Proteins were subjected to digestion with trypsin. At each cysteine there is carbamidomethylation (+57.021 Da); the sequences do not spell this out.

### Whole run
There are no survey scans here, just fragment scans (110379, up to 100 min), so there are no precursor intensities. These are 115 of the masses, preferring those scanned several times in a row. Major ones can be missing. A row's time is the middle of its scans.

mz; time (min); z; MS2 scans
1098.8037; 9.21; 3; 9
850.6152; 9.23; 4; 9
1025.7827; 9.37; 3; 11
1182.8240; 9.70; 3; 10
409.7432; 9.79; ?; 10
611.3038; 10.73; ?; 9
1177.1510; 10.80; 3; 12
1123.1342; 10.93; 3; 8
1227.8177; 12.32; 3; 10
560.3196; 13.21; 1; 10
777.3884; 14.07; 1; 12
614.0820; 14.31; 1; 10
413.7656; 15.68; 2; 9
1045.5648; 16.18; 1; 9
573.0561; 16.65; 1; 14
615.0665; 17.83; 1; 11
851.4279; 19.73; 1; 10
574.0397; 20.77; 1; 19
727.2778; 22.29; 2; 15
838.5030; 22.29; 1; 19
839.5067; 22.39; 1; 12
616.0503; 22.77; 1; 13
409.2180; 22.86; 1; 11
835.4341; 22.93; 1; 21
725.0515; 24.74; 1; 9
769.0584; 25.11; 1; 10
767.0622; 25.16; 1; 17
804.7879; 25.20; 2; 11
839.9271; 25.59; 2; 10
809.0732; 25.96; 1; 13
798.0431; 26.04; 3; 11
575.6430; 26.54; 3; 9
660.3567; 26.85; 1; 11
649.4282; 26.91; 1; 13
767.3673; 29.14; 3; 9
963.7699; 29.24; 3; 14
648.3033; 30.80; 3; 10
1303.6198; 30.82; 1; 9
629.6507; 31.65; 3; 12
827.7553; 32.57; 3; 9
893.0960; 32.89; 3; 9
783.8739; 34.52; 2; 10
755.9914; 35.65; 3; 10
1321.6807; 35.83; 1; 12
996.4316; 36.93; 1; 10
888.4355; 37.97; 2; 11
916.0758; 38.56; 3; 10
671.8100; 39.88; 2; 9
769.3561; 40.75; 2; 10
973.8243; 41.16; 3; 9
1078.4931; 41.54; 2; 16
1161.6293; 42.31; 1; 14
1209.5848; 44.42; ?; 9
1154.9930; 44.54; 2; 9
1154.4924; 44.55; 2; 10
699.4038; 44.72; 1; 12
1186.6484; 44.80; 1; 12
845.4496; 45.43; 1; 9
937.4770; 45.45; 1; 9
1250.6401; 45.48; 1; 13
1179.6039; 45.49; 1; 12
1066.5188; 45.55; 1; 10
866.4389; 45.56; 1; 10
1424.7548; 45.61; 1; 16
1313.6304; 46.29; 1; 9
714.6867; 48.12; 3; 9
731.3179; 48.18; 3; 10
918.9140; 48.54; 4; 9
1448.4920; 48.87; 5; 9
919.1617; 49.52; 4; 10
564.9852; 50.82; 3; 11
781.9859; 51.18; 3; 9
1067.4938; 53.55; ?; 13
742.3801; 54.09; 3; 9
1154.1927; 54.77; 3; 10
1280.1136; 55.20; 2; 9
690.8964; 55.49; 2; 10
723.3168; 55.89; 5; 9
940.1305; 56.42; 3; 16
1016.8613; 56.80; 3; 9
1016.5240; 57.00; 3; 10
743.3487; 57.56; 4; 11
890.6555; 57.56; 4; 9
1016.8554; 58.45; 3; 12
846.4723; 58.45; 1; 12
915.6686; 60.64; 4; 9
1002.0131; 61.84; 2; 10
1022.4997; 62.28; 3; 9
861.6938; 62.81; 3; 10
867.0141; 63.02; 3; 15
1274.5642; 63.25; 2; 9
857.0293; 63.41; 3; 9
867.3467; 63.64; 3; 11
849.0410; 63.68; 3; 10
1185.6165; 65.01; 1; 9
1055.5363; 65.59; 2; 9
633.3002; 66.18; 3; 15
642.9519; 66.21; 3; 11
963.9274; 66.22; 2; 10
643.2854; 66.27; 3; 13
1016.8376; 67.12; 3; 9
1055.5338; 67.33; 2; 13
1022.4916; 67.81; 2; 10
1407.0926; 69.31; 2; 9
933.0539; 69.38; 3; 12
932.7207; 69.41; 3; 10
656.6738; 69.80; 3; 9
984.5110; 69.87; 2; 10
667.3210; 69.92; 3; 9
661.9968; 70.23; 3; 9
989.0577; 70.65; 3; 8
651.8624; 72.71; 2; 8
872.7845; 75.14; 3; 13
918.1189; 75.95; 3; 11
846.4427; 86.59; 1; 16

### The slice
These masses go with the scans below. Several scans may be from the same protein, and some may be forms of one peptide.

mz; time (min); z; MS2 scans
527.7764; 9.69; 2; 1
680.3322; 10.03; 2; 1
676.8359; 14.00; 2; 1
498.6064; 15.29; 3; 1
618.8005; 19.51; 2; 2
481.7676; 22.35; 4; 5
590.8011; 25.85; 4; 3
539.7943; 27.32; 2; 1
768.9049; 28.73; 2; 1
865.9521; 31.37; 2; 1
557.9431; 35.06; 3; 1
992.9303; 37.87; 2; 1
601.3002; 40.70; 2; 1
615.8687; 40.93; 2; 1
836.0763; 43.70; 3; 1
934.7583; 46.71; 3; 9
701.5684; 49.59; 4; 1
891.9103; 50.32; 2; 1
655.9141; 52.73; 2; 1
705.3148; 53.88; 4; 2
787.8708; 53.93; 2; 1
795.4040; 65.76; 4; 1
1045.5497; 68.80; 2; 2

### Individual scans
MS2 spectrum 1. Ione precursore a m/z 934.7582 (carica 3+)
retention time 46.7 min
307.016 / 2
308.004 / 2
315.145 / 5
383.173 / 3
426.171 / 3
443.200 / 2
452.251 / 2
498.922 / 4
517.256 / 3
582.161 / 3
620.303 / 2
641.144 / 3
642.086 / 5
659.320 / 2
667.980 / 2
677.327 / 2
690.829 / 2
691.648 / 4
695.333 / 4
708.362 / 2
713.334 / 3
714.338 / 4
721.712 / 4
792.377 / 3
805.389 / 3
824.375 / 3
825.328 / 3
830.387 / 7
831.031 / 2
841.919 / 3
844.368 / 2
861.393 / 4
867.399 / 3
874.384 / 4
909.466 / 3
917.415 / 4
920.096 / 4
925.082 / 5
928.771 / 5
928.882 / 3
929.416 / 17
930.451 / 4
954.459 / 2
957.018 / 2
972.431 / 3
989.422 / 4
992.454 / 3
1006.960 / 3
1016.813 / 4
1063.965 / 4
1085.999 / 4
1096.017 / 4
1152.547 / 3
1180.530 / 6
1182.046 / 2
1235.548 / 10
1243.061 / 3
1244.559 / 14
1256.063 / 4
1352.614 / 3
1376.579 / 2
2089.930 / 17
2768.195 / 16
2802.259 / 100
Peak annotations: [(677.327, "y5"), (2089.930, "y17"), (1180.530, "y20++"), (1244.559, "y21++"), (315.145, "b2"), (443.200, "b3"), (713.334, "b6"), (659.320, "y5-H2O"), (1085.999, "y18-H2O++"), (1235.548, "y21-H2O++"), (426.171, "b3-NH3"), (695.333, "b6-H2O"), (929.416, "b8-H2O"), (2802.259, "precursor")]
Likeliest peptide: WQQGNVFSCSVMHEALHNHYTQ[Deamidated]K, probability 35%; WQQGNVFSCSVMHEALHN[Deamidated]HYTQK, probability 15%; none of these, probability 50%
Localization is not certain.

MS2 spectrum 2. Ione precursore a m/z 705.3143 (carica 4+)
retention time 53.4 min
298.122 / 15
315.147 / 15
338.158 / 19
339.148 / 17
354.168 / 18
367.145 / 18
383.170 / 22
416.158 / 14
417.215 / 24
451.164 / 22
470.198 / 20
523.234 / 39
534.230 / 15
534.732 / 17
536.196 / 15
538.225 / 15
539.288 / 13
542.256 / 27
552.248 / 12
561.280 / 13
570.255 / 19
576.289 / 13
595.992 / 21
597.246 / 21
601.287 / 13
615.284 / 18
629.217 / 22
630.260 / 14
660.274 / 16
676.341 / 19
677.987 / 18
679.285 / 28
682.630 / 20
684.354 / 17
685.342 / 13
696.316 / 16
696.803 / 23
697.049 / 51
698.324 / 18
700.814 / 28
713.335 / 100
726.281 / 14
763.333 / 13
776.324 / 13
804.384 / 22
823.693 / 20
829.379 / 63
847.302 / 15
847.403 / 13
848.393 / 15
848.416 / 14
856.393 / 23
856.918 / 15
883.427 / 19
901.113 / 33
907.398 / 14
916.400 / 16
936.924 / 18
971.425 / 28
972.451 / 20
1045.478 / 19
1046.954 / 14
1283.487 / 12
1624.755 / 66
Peak annotations: [(539.288, "y4"), (676.341, "y5"), (763.333, "y12++"), (1624.755, "y13"), (542.256, "y13+++"), (856.393, "y14++"), (315.147, "b2"), (713.335, "b6"), (847.403, "y14-H2O++"), (971.425, "y16-NH3++"), (298.122, "b2-NH3"), (597.246, "b5-NH3"), (696.316, "b6-NH3"), (936.924, "b16-H2O++"), (685.342, "a6"), (700.814, "precursor-H2O++++"), (416.158, "int N[Deamidated]HY")]
Likeliest peptide: WQQGNVFSCSVM[Oxidation]HEALHN[Deamidated]HYTQK, probability 40%; WQQGNVFSCSVMH[Oxidation]EALHN[Deamidated]HYTQK, probability 10%; WQQGNVFSCSVMHEALH[Oxidation]N[Deamidated]HYTQK, probability 10%; none of these, probability 40%
Localization is not certain.

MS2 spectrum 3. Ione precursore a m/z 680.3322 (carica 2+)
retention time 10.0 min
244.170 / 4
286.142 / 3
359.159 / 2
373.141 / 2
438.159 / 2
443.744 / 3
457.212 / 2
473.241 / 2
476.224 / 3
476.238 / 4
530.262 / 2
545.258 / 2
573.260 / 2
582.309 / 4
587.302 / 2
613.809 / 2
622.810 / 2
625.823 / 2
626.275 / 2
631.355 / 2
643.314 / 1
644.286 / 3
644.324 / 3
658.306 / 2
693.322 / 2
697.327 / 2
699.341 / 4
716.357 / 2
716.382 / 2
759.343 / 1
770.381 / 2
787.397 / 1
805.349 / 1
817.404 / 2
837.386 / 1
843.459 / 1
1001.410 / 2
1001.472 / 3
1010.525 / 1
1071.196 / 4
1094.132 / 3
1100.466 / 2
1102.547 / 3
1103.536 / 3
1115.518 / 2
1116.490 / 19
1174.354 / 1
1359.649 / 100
Peak annotations: [(244.170, "y2"), (473.241, "y4"), (716.357, "y6"), (787.397, "y7"), (443.744, "y8++"), (1102.547, "y10"), (587.302, "y11++"), (622.810, "y12++"), (359.159, "b4"), (573.260, "b6"), (644.286, "b7"), (1001.472, "b10"), (1116.490, "b11"), (699.341, "y6-NH3"), (770.381, "y7-NH3"), (613.809, "y12-H2O++"), (626.275, "b7-H2O"), (545.258, "a6"), (286.142, "int DVA")]
Likeliest peptide: DAATDVASRNDPK, probability 99%

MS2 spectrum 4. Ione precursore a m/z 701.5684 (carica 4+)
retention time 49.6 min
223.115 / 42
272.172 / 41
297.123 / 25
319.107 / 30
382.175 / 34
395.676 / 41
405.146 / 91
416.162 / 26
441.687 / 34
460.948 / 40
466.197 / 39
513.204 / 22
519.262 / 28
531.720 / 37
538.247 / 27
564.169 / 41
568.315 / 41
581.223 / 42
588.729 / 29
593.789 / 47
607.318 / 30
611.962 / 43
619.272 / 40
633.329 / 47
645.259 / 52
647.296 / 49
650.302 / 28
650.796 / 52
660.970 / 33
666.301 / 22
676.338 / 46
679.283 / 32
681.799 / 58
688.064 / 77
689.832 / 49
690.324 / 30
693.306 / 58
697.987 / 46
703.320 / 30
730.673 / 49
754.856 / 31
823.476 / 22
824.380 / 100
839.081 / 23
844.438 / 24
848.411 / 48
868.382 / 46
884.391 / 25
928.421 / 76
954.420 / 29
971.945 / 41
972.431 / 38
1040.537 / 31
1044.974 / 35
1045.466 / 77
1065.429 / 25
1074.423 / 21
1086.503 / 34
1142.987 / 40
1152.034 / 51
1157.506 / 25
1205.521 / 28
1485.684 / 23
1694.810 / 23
Peak annotations: [(676.338, "y5"), (928.421, "y7"), (689.832, "y11++"), (848.411, "y14++"), (619.272, "y15+++"), (971.945, "y16++"), (1045.466, "y17++"), (1152.034, "y19++"), (1086.503, "y18-NH3++"), (1205.521, "b20-NH3++")]
Likeliest peptide: WQQGNVFSCSVMHEALHN[Deamidated]HYTQK with an M+1 precursor, probability 60%; WQQGN[Deamidated]VFSCSVMHEALHN[Deamidated]HYTQK, probability 10%; WQ[Deamidated]QGNVFSCSVMHEALHN[Deamidated]HYTQK, probability 5%; none of these, probability 25%

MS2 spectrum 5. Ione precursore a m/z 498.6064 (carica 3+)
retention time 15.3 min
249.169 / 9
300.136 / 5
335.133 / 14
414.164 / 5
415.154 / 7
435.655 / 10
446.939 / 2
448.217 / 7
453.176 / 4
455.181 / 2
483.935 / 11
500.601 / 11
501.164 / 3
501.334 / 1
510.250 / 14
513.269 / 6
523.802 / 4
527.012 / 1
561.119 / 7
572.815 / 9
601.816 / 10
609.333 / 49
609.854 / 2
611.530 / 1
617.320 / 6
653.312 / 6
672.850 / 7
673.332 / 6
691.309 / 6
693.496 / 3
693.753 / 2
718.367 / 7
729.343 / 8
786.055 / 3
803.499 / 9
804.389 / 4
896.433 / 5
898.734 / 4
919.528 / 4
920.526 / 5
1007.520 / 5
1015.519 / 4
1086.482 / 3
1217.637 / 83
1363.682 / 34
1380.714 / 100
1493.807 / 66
Peak annotations: no ion series assigned
Likeliest peptide: unassigned

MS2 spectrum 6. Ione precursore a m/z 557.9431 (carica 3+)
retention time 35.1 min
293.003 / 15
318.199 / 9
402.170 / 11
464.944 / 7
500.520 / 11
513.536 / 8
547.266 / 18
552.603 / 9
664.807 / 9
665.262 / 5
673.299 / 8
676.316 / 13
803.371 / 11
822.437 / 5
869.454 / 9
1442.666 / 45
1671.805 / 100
Peak annotations: [(803.371, "y6"), (673.299, "y10++"), (1442.666, "y11"), (869.454, "b7"), (664.807, "y10-NH3++"), (1671.805, "precursor")]
Likeliest peptide: TKPREEQYNSTYR, probability 90%

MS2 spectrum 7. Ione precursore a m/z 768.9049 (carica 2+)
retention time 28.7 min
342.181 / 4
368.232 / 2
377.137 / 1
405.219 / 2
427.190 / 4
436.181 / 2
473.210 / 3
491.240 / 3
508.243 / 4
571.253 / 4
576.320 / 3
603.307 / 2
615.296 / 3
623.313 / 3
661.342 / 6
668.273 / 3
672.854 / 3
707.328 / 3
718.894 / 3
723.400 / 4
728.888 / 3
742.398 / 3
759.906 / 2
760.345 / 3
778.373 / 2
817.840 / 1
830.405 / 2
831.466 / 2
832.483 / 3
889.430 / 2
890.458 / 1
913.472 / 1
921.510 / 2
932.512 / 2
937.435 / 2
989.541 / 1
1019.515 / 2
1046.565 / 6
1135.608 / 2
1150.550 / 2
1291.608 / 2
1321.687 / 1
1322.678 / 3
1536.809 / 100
Peak annotations: [(576.320, "y5"), (831.466, "y8"), (932.512, "y9"), (989.541, "y10"), (1046.565, "y11"), (1321.687, "y14"), (661.342, "y14++"), (491.240, "b5"), (1291.608, "b14"), (760.345, "b9-NH3"), (830.405, "b10-H2O"), (759.906, "precursor-H2O++"), (1536.809, "precursor")]
Likeliest peptide: SKSTSGGTAALGCLVK, probability 90%

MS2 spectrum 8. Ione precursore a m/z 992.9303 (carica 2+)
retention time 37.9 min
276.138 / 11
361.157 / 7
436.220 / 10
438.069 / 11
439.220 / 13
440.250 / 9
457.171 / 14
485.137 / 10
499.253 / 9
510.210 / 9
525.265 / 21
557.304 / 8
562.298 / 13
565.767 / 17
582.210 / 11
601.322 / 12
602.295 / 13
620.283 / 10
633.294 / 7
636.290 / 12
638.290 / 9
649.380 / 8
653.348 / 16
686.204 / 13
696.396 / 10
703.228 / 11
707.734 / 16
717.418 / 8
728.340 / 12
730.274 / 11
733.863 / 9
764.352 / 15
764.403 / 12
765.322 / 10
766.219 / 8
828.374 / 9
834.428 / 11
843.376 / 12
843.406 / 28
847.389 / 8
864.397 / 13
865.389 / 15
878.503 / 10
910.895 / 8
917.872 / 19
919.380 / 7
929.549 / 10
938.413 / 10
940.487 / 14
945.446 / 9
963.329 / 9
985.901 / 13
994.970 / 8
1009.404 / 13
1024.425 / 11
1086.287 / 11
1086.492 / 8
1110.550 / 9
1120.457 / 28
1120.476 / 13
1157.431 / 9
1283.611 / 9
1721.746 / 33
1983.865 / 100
Peak annotations: [(1120.476, "y9"), (276.138, "b2"), (636.290, "b5"), (765.322, "b6"), (864.397, "b7"), (440.250, "y4-NH3"), (728.340, "y6-H2O"), (843.376, "y7-H2O"), (945.446, "b8-H2O"), (1983.865, "precursor")]
Likeliest peptide: FQMTQEVVCDECPNVK with an M+1 precursor, probability 55%; none of these, probability 45%

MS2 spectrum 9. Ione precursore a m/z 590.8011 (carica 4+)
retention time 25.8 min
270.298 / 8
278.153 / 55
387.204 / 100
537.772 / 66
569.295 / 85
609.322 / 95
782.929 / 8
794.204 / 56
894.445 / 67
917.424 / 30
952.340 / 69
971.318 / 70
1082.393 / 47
Peak annotations: no ion series assigned
Likeliest peptide: unassigned

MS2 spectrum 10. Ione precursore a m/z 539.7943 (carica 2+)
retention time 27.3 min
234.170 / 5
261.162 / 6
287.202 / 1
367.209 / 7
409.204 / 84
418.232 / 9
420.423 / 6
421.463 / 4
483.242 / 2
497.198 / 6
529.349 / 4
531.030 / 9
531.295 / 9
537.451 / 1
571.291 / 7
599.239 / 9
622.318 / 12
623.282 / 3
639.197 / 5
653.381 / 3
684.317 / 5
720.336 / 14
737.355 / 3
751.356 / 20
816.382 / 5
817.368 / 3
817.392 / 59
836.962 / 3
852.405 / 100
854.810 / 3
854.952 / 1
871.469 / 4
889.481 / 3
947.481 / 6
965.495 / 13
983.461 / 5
Peak annotations: [(418.232, "y4"), (622.318, "y6"), (751.356, "y7"), (852.405, "y8"), (965.495, "y9"), (483.242, "y9++"), (947.481, "y9-H2O")]
Likeliest peptide: IITEGFEAAK, probability 90%

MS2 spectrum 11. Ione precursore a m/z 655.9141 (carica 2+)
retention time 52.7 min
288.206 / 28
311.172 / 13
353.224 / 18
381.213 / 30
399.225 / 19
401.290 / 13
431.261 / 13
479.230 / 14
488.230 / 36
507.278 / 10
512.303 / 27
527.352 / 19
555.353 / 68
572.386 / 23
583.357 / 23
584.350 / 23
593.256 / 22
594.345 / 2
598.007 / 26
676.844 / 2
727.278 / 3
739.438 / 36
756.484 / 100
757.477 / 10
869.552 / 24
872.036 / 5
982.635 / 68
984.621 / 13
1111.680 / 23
Peak annotations: [(288.206, "y2"), (401.290, "y3"), (756.484, "y7"), (869.552, "y8"), (982.635, "y9"), (1111.680, "y10"), (555.353, "b5"), (399.225, "b8++"), (739.438, "y7-NH3"), (311.172, "b3-H2O"), (527.352, "a5")]
Likeliest peptide: AKELLGQGLLLR, probability 99%

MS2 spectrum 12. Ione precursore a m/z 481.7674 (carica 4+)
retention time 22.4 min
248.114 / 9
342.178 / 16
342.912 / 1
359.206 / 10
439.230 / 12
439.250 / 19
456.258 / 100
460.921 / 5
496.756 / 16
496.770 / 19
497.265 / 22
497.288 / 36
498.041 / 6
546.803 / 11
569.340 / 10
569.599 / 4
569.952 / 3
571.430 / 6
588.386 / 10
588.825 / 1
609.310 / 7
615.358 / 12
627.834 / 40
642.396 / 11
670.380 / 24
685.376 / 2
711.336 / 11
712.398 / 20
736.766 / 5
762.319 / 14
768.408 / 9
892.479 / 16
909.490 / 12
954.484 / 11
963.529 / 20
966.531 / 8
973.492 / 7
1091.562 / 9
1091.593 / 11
Peak annotations: [(359.206, "y3"), (456.258, "y4"), (569.340, "y5"), (670.380, "y6"), (496.770, "b9++"), (1091.593, "b10"), (627.834, "b11++"), (342.178, "y3-NH3"), (439.230, "y4-NH3")]
Likeliest peptide: AKGQPREPQVYTLPPSR, probability 90%

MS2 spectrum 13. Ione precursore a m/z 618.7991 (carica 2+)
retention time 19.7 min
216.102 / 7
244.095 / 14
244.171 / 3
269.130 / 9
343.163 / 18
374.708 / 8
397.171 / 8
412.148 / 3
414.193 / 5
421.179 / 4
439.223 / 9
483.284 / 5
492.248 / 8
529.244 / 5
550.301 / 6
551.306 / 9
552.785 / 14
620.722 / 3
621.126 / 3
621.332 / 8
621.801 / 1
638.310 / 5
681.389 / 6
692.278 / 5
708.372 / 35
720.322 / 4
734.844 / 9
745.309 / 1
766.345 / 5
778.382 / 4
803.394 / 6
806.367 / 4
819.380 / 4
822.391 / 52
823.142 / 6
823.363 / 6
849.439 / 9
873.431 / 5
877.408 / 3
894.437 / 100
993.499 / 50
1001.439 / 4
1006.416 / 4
Peak annotations: no ion series assigned
Likeliest peptide: unidentified

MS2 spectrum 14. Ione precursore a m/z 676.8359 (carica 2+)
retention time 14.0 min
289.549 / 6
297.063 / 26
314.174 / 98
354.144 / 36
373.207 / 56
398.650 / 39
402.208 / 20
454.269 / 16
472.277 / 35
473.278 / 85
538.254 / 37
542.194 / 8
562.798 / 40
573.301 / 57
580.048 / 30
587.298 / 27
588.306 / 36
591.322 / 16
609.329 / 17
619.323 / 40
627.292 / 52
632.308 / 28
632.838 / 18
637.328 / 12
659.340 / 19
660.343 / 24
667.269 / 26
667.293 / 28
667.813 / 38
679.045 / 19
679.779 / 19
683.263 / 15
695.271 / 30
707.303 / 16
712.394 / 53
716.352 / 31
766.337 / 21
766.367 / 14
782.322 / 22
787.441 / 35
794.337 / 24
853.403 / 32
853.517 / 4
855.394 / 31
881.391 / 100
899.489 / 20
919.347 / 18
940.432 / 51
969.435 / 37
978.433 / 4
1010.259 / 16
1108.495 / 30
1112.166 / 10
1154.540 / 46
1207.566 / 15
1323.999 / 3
Peak annotations: [(472.277, "y4"), (587.298, "y5"), (716.352, "y6"), (853.403, "y7"), (940.432, "y8"), (1154.540, "y10"), (627.292, "y11++"), (314.174, "b3"), (637.328, "b6"), (766.367, "b7"), (881.391, "b8"), (454.269, "y4-H2O"), (619.323, "b6-H2O"), (609.329, "a6")]
Likeliest peptide: VVDVSHEDPEVK, probability 99%

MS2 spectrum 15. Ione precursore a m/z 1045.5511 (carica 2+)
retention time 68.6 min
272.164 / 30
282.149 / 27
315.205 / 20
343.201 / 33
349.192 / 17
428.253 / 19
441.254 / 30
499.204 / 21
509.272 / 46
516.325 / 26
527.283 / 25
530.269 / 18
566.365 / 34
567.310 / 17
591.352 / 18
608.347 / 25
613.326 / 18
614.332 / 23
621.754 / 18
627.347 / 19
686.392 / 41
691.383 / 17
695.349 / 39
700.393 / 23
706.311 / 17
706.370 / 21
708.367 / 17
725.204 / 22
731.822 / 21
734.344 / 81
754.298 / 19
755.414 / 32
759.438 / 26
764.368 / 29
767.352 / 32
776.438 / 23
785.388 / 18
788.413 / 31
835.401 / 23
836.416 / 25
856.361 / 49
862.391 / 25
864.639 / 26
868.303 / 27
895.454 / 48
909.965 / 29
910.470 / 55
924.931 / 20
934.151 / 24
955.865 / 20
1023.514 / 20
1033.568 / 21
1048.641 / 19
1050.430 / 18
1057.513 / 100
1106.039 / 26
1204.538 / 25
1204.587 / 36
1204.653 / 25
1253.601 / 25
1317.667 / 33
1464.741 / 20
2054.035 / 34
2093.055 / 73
Peak annotations: [(1057.513, "y10"), (1204.587, "y11"), (1317.667, "y12"), (1464.741, "y13"), (909.965, "y17++"), (272.164, "b3"), (343.201, "b4"), (527.283, "b6"), (1033.568, "b10"), (509.272, "b6-H2O"), (608.347, "b7-H2O"), (755.414, "b8-H2O"), (315.205, "a4"), (691.383, "int PSVFIF"), (910.470, "y17++ isotope")]
Likeliest peptide: TVAAPSVFIFPPSDEQLKSG, probability 90%

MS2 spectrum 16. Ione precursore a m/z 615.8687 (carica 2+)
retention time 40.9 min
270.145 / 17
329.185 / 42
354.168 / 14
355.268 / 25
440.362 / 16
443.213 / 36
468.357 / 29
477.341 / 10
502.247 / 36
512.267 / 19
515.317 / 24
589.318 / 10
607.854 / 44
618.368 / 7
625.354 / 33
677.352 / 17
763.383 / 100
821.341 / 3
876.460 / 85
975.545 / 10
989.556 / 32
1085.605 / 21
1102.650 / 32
Peak annotations: [(763.383, "y7"), (876.460, "y8"), (989.556, "y9"), (1102.650, "y10"), (355.268, "b3"), (468.357, "b4"), (1085.605, "y10-NH3"), (440.362, "a4")]
Likeliest peptide: KLIIVASQ[Deamidated]AMR, probability 70%; none of these, probability 30%

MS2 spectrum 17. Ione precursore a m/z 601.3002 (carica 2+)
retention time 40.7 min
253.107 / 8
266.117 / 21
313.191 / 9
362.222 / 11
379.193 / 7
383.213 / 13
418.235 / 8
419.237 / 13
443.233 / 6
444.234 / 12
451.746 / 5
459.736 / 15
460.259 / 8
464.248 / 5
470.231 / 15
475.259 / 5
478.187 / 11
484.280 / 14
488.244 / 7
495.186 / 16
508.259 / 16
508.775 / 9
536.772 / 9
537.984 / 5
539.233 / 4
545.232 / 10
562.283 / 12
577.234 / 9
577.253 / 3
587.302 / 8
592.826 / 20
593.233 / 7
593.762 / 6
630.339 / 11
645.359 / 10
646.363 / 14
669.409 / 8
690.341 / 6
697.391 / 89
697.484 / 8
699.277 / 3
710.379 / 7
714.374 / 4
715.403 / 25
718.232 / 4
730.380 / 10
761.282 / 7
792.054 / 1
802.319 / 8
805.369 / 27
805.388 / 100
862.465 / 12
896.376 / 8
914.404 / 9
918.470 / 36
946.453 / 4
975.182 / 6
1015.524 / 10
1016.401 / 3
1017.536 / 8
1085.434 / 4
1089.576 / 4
Peak annotations: [(645.359, "y5"), (805.388, "y6"), (918.470, "y7"), (459.736, "y7++"), (1015.524, "y8"), (508.259, "y8++"), (536.772, "y9++"), (914.404, "b8"), (266.117, "b3-H2O"), (379.193, "b4-H2O"), (539.233, "b5-H2O"), (896.376, "b8-H2O")]
Likeliest peptide: EGPLCDELIR, probability 90%

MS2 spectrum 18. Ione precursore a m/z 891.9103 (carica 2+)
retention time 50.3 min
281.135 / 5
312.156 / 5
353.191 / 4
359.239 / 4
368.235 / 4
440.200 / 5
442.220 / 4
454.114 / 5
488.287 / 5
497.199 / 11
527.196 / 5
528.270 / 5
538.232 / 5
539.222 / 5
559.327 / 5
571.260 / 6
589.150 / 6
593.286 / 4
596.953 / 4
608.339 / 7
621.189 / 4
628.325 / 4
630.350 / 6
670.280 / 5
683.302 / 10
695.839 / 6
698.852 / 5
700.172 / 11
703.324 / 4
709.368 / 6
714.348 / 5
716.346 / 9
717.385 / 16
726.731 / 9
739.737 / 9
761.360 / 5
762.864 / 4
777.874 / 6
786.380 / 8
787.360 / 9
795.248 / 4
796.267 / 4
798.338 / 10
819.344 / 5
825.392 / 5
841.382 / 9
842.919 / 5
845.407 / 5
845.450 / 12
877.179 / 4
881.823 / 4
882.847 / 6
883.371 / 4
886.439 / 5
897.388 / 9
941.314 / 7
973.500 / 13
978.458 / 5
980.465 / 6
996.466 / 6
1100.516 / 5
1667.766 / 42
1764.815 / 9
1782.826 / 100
Peak annotations: [(497.199, "y4"), (683.302, "y6"), (798.338, "y7"), (897.388, "y8"), (996.466, "y9"), (841.382, "y15++"), (528.270, "b5"), (787.360, "b7"), (886.439, "b8"), (1100.516, "b10"), (1667.766, "b15"), (440.200, "y8-H2O++"), (978.458, "y9-H2O"), (670.280, "b6-H2O"), (825.392, "b15-H2O++"), (1782.826, "precursor")]
Likeliest peptide: TPEVTCVVVDVSHEDP, probability 99%

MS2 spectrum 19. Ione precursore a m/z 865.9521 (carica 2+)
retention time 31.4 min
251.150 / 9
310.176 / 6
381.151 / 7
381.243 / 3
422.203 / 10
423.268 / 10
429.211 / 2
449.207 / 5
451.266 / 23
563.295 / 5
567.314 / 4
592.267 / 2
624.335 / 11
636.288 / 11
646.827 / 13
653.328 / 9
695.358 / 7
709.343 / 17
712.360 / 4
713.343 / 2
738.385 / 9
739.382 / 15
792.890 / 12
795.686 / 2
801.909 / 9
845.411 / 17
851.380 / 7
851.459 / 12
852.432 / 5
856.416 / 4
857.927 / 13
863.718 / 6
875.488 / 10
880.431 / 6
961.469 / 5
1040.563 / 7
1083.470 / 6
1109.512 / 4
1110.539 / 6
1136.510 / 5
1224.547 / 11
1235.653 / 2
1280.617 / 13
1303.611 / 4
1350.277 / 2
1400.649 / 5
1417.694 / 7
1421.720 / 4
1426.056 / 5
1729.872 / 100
Peak annotations: [(310.176, "y2"), (567.314, "y4"), (624.335, "y5"), (738.385, "y6"), (851.459, "y7"), (1280.617, "y10"), (1417.694, "y11"), (709.343, "y11++"), (451.266, "b4"), (880.431, "b7"), (1421.720, "b12"), (792.890, "b13++"), (1400.649, "y11-NH3"), (423.268, "a4"), (852.432, "a7"), (381.151, "int HQD"), (429.211, "int NGKE")]
Likeliest peptide: TVLHQDWLNGKEYK, probability 99%

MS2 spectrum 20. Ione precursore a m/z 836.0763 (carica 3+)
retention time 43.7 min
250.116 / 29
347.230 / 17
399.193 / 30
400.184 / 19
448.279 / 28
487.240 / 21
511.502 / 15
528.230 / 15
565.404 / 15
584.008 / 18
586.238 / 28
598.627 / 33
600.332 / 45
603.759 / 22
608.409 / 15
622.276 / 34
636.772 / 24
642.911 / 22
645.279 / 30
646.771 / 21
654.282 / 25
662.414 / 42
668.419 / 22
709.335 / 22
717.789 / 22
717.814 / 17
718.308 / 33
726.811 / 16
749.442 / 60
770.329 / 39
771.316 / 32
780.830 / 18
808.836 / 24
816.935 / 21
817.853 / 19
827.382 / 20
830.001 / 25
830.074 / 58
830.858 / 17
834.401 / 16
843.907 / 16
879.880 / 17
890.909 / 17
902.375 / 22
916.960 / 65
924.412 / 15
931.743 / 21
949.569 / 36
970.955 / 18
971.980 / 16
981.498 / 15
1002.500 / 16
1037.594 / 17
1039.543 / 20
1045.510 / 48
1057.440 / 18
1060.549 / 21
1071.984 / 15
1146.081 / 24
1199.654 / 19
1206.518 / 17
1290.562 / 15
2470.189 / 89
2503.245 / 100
Peak annotations: [(347.230, "y3"), (448.279, "y4"), (662.414, "y6"), (749.442, "y7"), (949.569, "y9"), (1199.654, "y11"), (600.332, "y11++"), (916.960, "y17++"), (1045.510, "y19++"), (1206.518, "b11"), (603.759, "b11++"), (654.282, "b12++"), (971.980, "y18-H2O++"), (399.193, "b4-H2O"), (528.230, "b5-H2O"), (771.316, "b7-H2O"), (645.279, "b12-H2O++"), (726.811, "b13-H2O++"), (770.329, "b14-H2O++"), (1071.984, "b20-NH3++"), (830.074, "precursor-H2O+++")]
Likeliest peptide: ESVTEQDSKDSTYSLSSTLTLSK, probability 90%

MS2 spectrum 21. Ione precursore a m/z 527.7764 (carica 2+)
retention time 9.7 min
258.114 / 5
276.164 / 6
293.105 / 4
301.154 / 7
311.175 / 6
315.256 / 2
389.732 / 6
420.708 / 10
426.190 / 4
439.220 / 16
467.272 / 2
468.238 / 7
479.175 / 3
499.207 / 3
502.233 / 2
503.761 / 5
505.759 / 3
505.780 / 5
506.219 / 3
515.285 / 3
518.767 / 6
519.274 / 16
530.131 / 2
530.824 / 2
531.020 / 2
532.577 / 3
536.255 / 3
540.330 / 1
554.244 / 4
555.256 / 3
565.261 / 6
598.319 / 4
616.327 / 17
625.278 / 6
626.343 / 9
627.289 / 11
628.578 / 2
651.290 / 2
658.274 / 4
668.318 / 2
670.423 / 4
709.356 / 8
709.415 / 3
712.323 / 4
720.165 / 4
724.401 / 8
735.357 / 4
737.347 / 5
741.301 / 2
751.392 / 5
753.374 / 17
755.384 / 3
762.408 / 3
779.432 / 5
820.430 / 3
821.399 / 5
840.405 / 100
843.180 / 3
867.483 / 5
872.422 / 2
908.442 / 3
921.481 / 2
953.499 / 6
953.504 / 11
Peak annotations: [(439.220, "y3"), (554.244, "y4"), (625.278, "y5"), (753.374, "y6"), (840.405, "y7"), (420.708, "y7++"), (953.499, "y8"), (616.327, "b6"), (908.442, "b8"), (735.357, "y6-H2O"), (468.238, "y8-H2O++"), (598.319, "b6-H2O"), (518.767, "precursor-H2O++"), (479.175, "int ADYE")]
Likeliest peptide: TLSKADYEK, probability 99%

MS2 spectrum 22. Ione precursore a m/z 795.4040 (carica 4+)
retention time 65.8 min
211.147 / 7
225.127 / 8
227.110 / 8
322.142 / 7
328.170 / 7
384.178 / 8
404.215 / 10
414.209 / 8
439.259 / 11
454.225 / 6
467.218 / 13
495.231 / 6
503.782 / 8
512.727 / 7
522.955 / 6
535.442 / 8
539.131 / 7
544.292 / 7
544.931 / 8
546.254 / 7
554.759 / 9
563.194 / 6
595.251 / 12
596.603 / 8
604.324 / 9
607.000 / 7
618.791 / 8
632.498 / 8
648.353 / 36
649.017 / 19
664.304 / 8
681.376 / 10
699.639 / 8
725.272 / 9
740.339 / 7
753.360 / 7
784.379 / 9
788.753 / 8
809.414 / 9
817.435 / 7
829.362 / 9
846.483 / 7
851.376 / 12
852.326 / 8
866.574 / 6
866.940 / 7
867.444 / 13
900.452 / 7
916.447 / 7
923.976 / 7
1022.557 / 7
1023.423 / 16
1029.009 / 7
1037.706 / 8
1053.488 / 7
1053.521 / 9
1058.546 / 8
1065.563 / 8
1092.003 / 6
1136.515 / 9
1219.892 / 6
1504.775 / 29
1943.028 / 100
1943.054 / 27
Peak annotations: no ion series assigned
Likeliest peptide: no confident match

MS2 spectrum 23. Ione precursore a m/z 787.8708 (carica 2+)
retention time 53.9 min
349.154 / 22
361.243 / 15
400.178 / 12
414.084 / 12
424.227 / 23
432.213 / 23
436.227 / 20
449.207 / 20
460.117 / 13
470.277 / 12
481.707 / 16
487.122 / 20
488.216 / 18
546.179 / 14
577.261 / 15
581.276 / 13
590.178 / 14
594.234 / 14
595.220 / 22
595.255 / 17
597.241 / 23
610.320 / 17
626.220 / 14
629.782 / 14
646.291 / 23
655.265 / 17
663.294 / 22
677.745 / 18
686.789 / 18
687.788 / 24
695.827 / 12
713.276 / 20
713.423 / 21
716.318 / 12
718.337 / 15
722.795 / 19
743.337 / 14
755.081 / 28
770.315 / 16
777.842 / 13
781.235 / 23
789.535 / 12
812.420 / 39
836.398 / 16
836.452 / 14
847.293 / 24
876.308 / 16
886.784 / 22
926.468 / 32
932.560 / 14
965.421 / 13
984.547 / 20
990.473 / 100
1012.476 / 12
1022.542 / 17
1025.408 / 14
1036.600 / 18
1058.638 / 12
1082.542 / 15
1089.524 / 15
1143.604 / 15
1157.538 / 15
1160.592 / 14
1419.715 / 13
Peak annotations: [(990.473, "y9"), (1089.524, "y10"), (1160.592, "y11"), (743.337, "y14-H2O++")]
Likeliest peptide: AMDPAVPNMMIDAAK, probability 60%; none of these, probability 40%

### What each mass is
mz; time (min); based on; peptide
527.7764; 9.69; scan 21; TLSKADYEK
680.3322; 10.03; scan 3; DAATDVASRNDPK
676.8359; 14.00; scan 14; VVDVSHEDPEVK
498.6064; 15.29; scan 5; no label
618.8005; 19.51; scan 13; no label
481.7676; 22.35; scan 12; AKGQPREPQVYTLPPSR
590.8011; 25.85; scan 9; no label
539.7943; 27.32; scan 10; IITEGFEAAK
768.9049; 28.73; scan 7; SKSTSGGTAALGCLVK
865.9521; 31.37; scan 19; TVLHQDWLNGKEYK
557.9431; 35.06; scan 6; TKPREEQYNSTYR
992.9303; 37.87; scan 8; FQMTQEVVCDECPNVK with an M+1 precursor (uncertain)
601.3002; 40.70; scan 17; EGPLCDELIR
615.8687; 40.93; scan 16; KLIIVASQ[Deamidated]AMR (uncertain)
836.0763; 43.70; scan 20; ESVTEQDSKDSTYSLSSTLTLSK
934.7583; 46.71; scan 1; WQQGNVFSCSVMHEALHNHYTQ[Deamidated]K (only a guess)
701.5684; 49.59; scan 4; WQQGNVFSCSVMHEALHN[Deamidated]HYTQK with an M+1 precursor (uncertain)
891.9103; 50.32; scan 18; TPEVTCVVVDVSHEDP
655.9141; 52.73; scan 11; AKELLGQGLLLR
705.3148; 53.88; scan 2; WQQGNVFSCSVM[Oxidation]HEALHN[Deamidated]HYTQK (only a guess)
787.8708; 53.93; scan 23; AMDPAVPNMMIDAAK (uncertain)
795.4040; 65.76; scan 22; no label
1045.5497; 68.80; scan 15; TVAAPSVFIFPPSDEQLKSG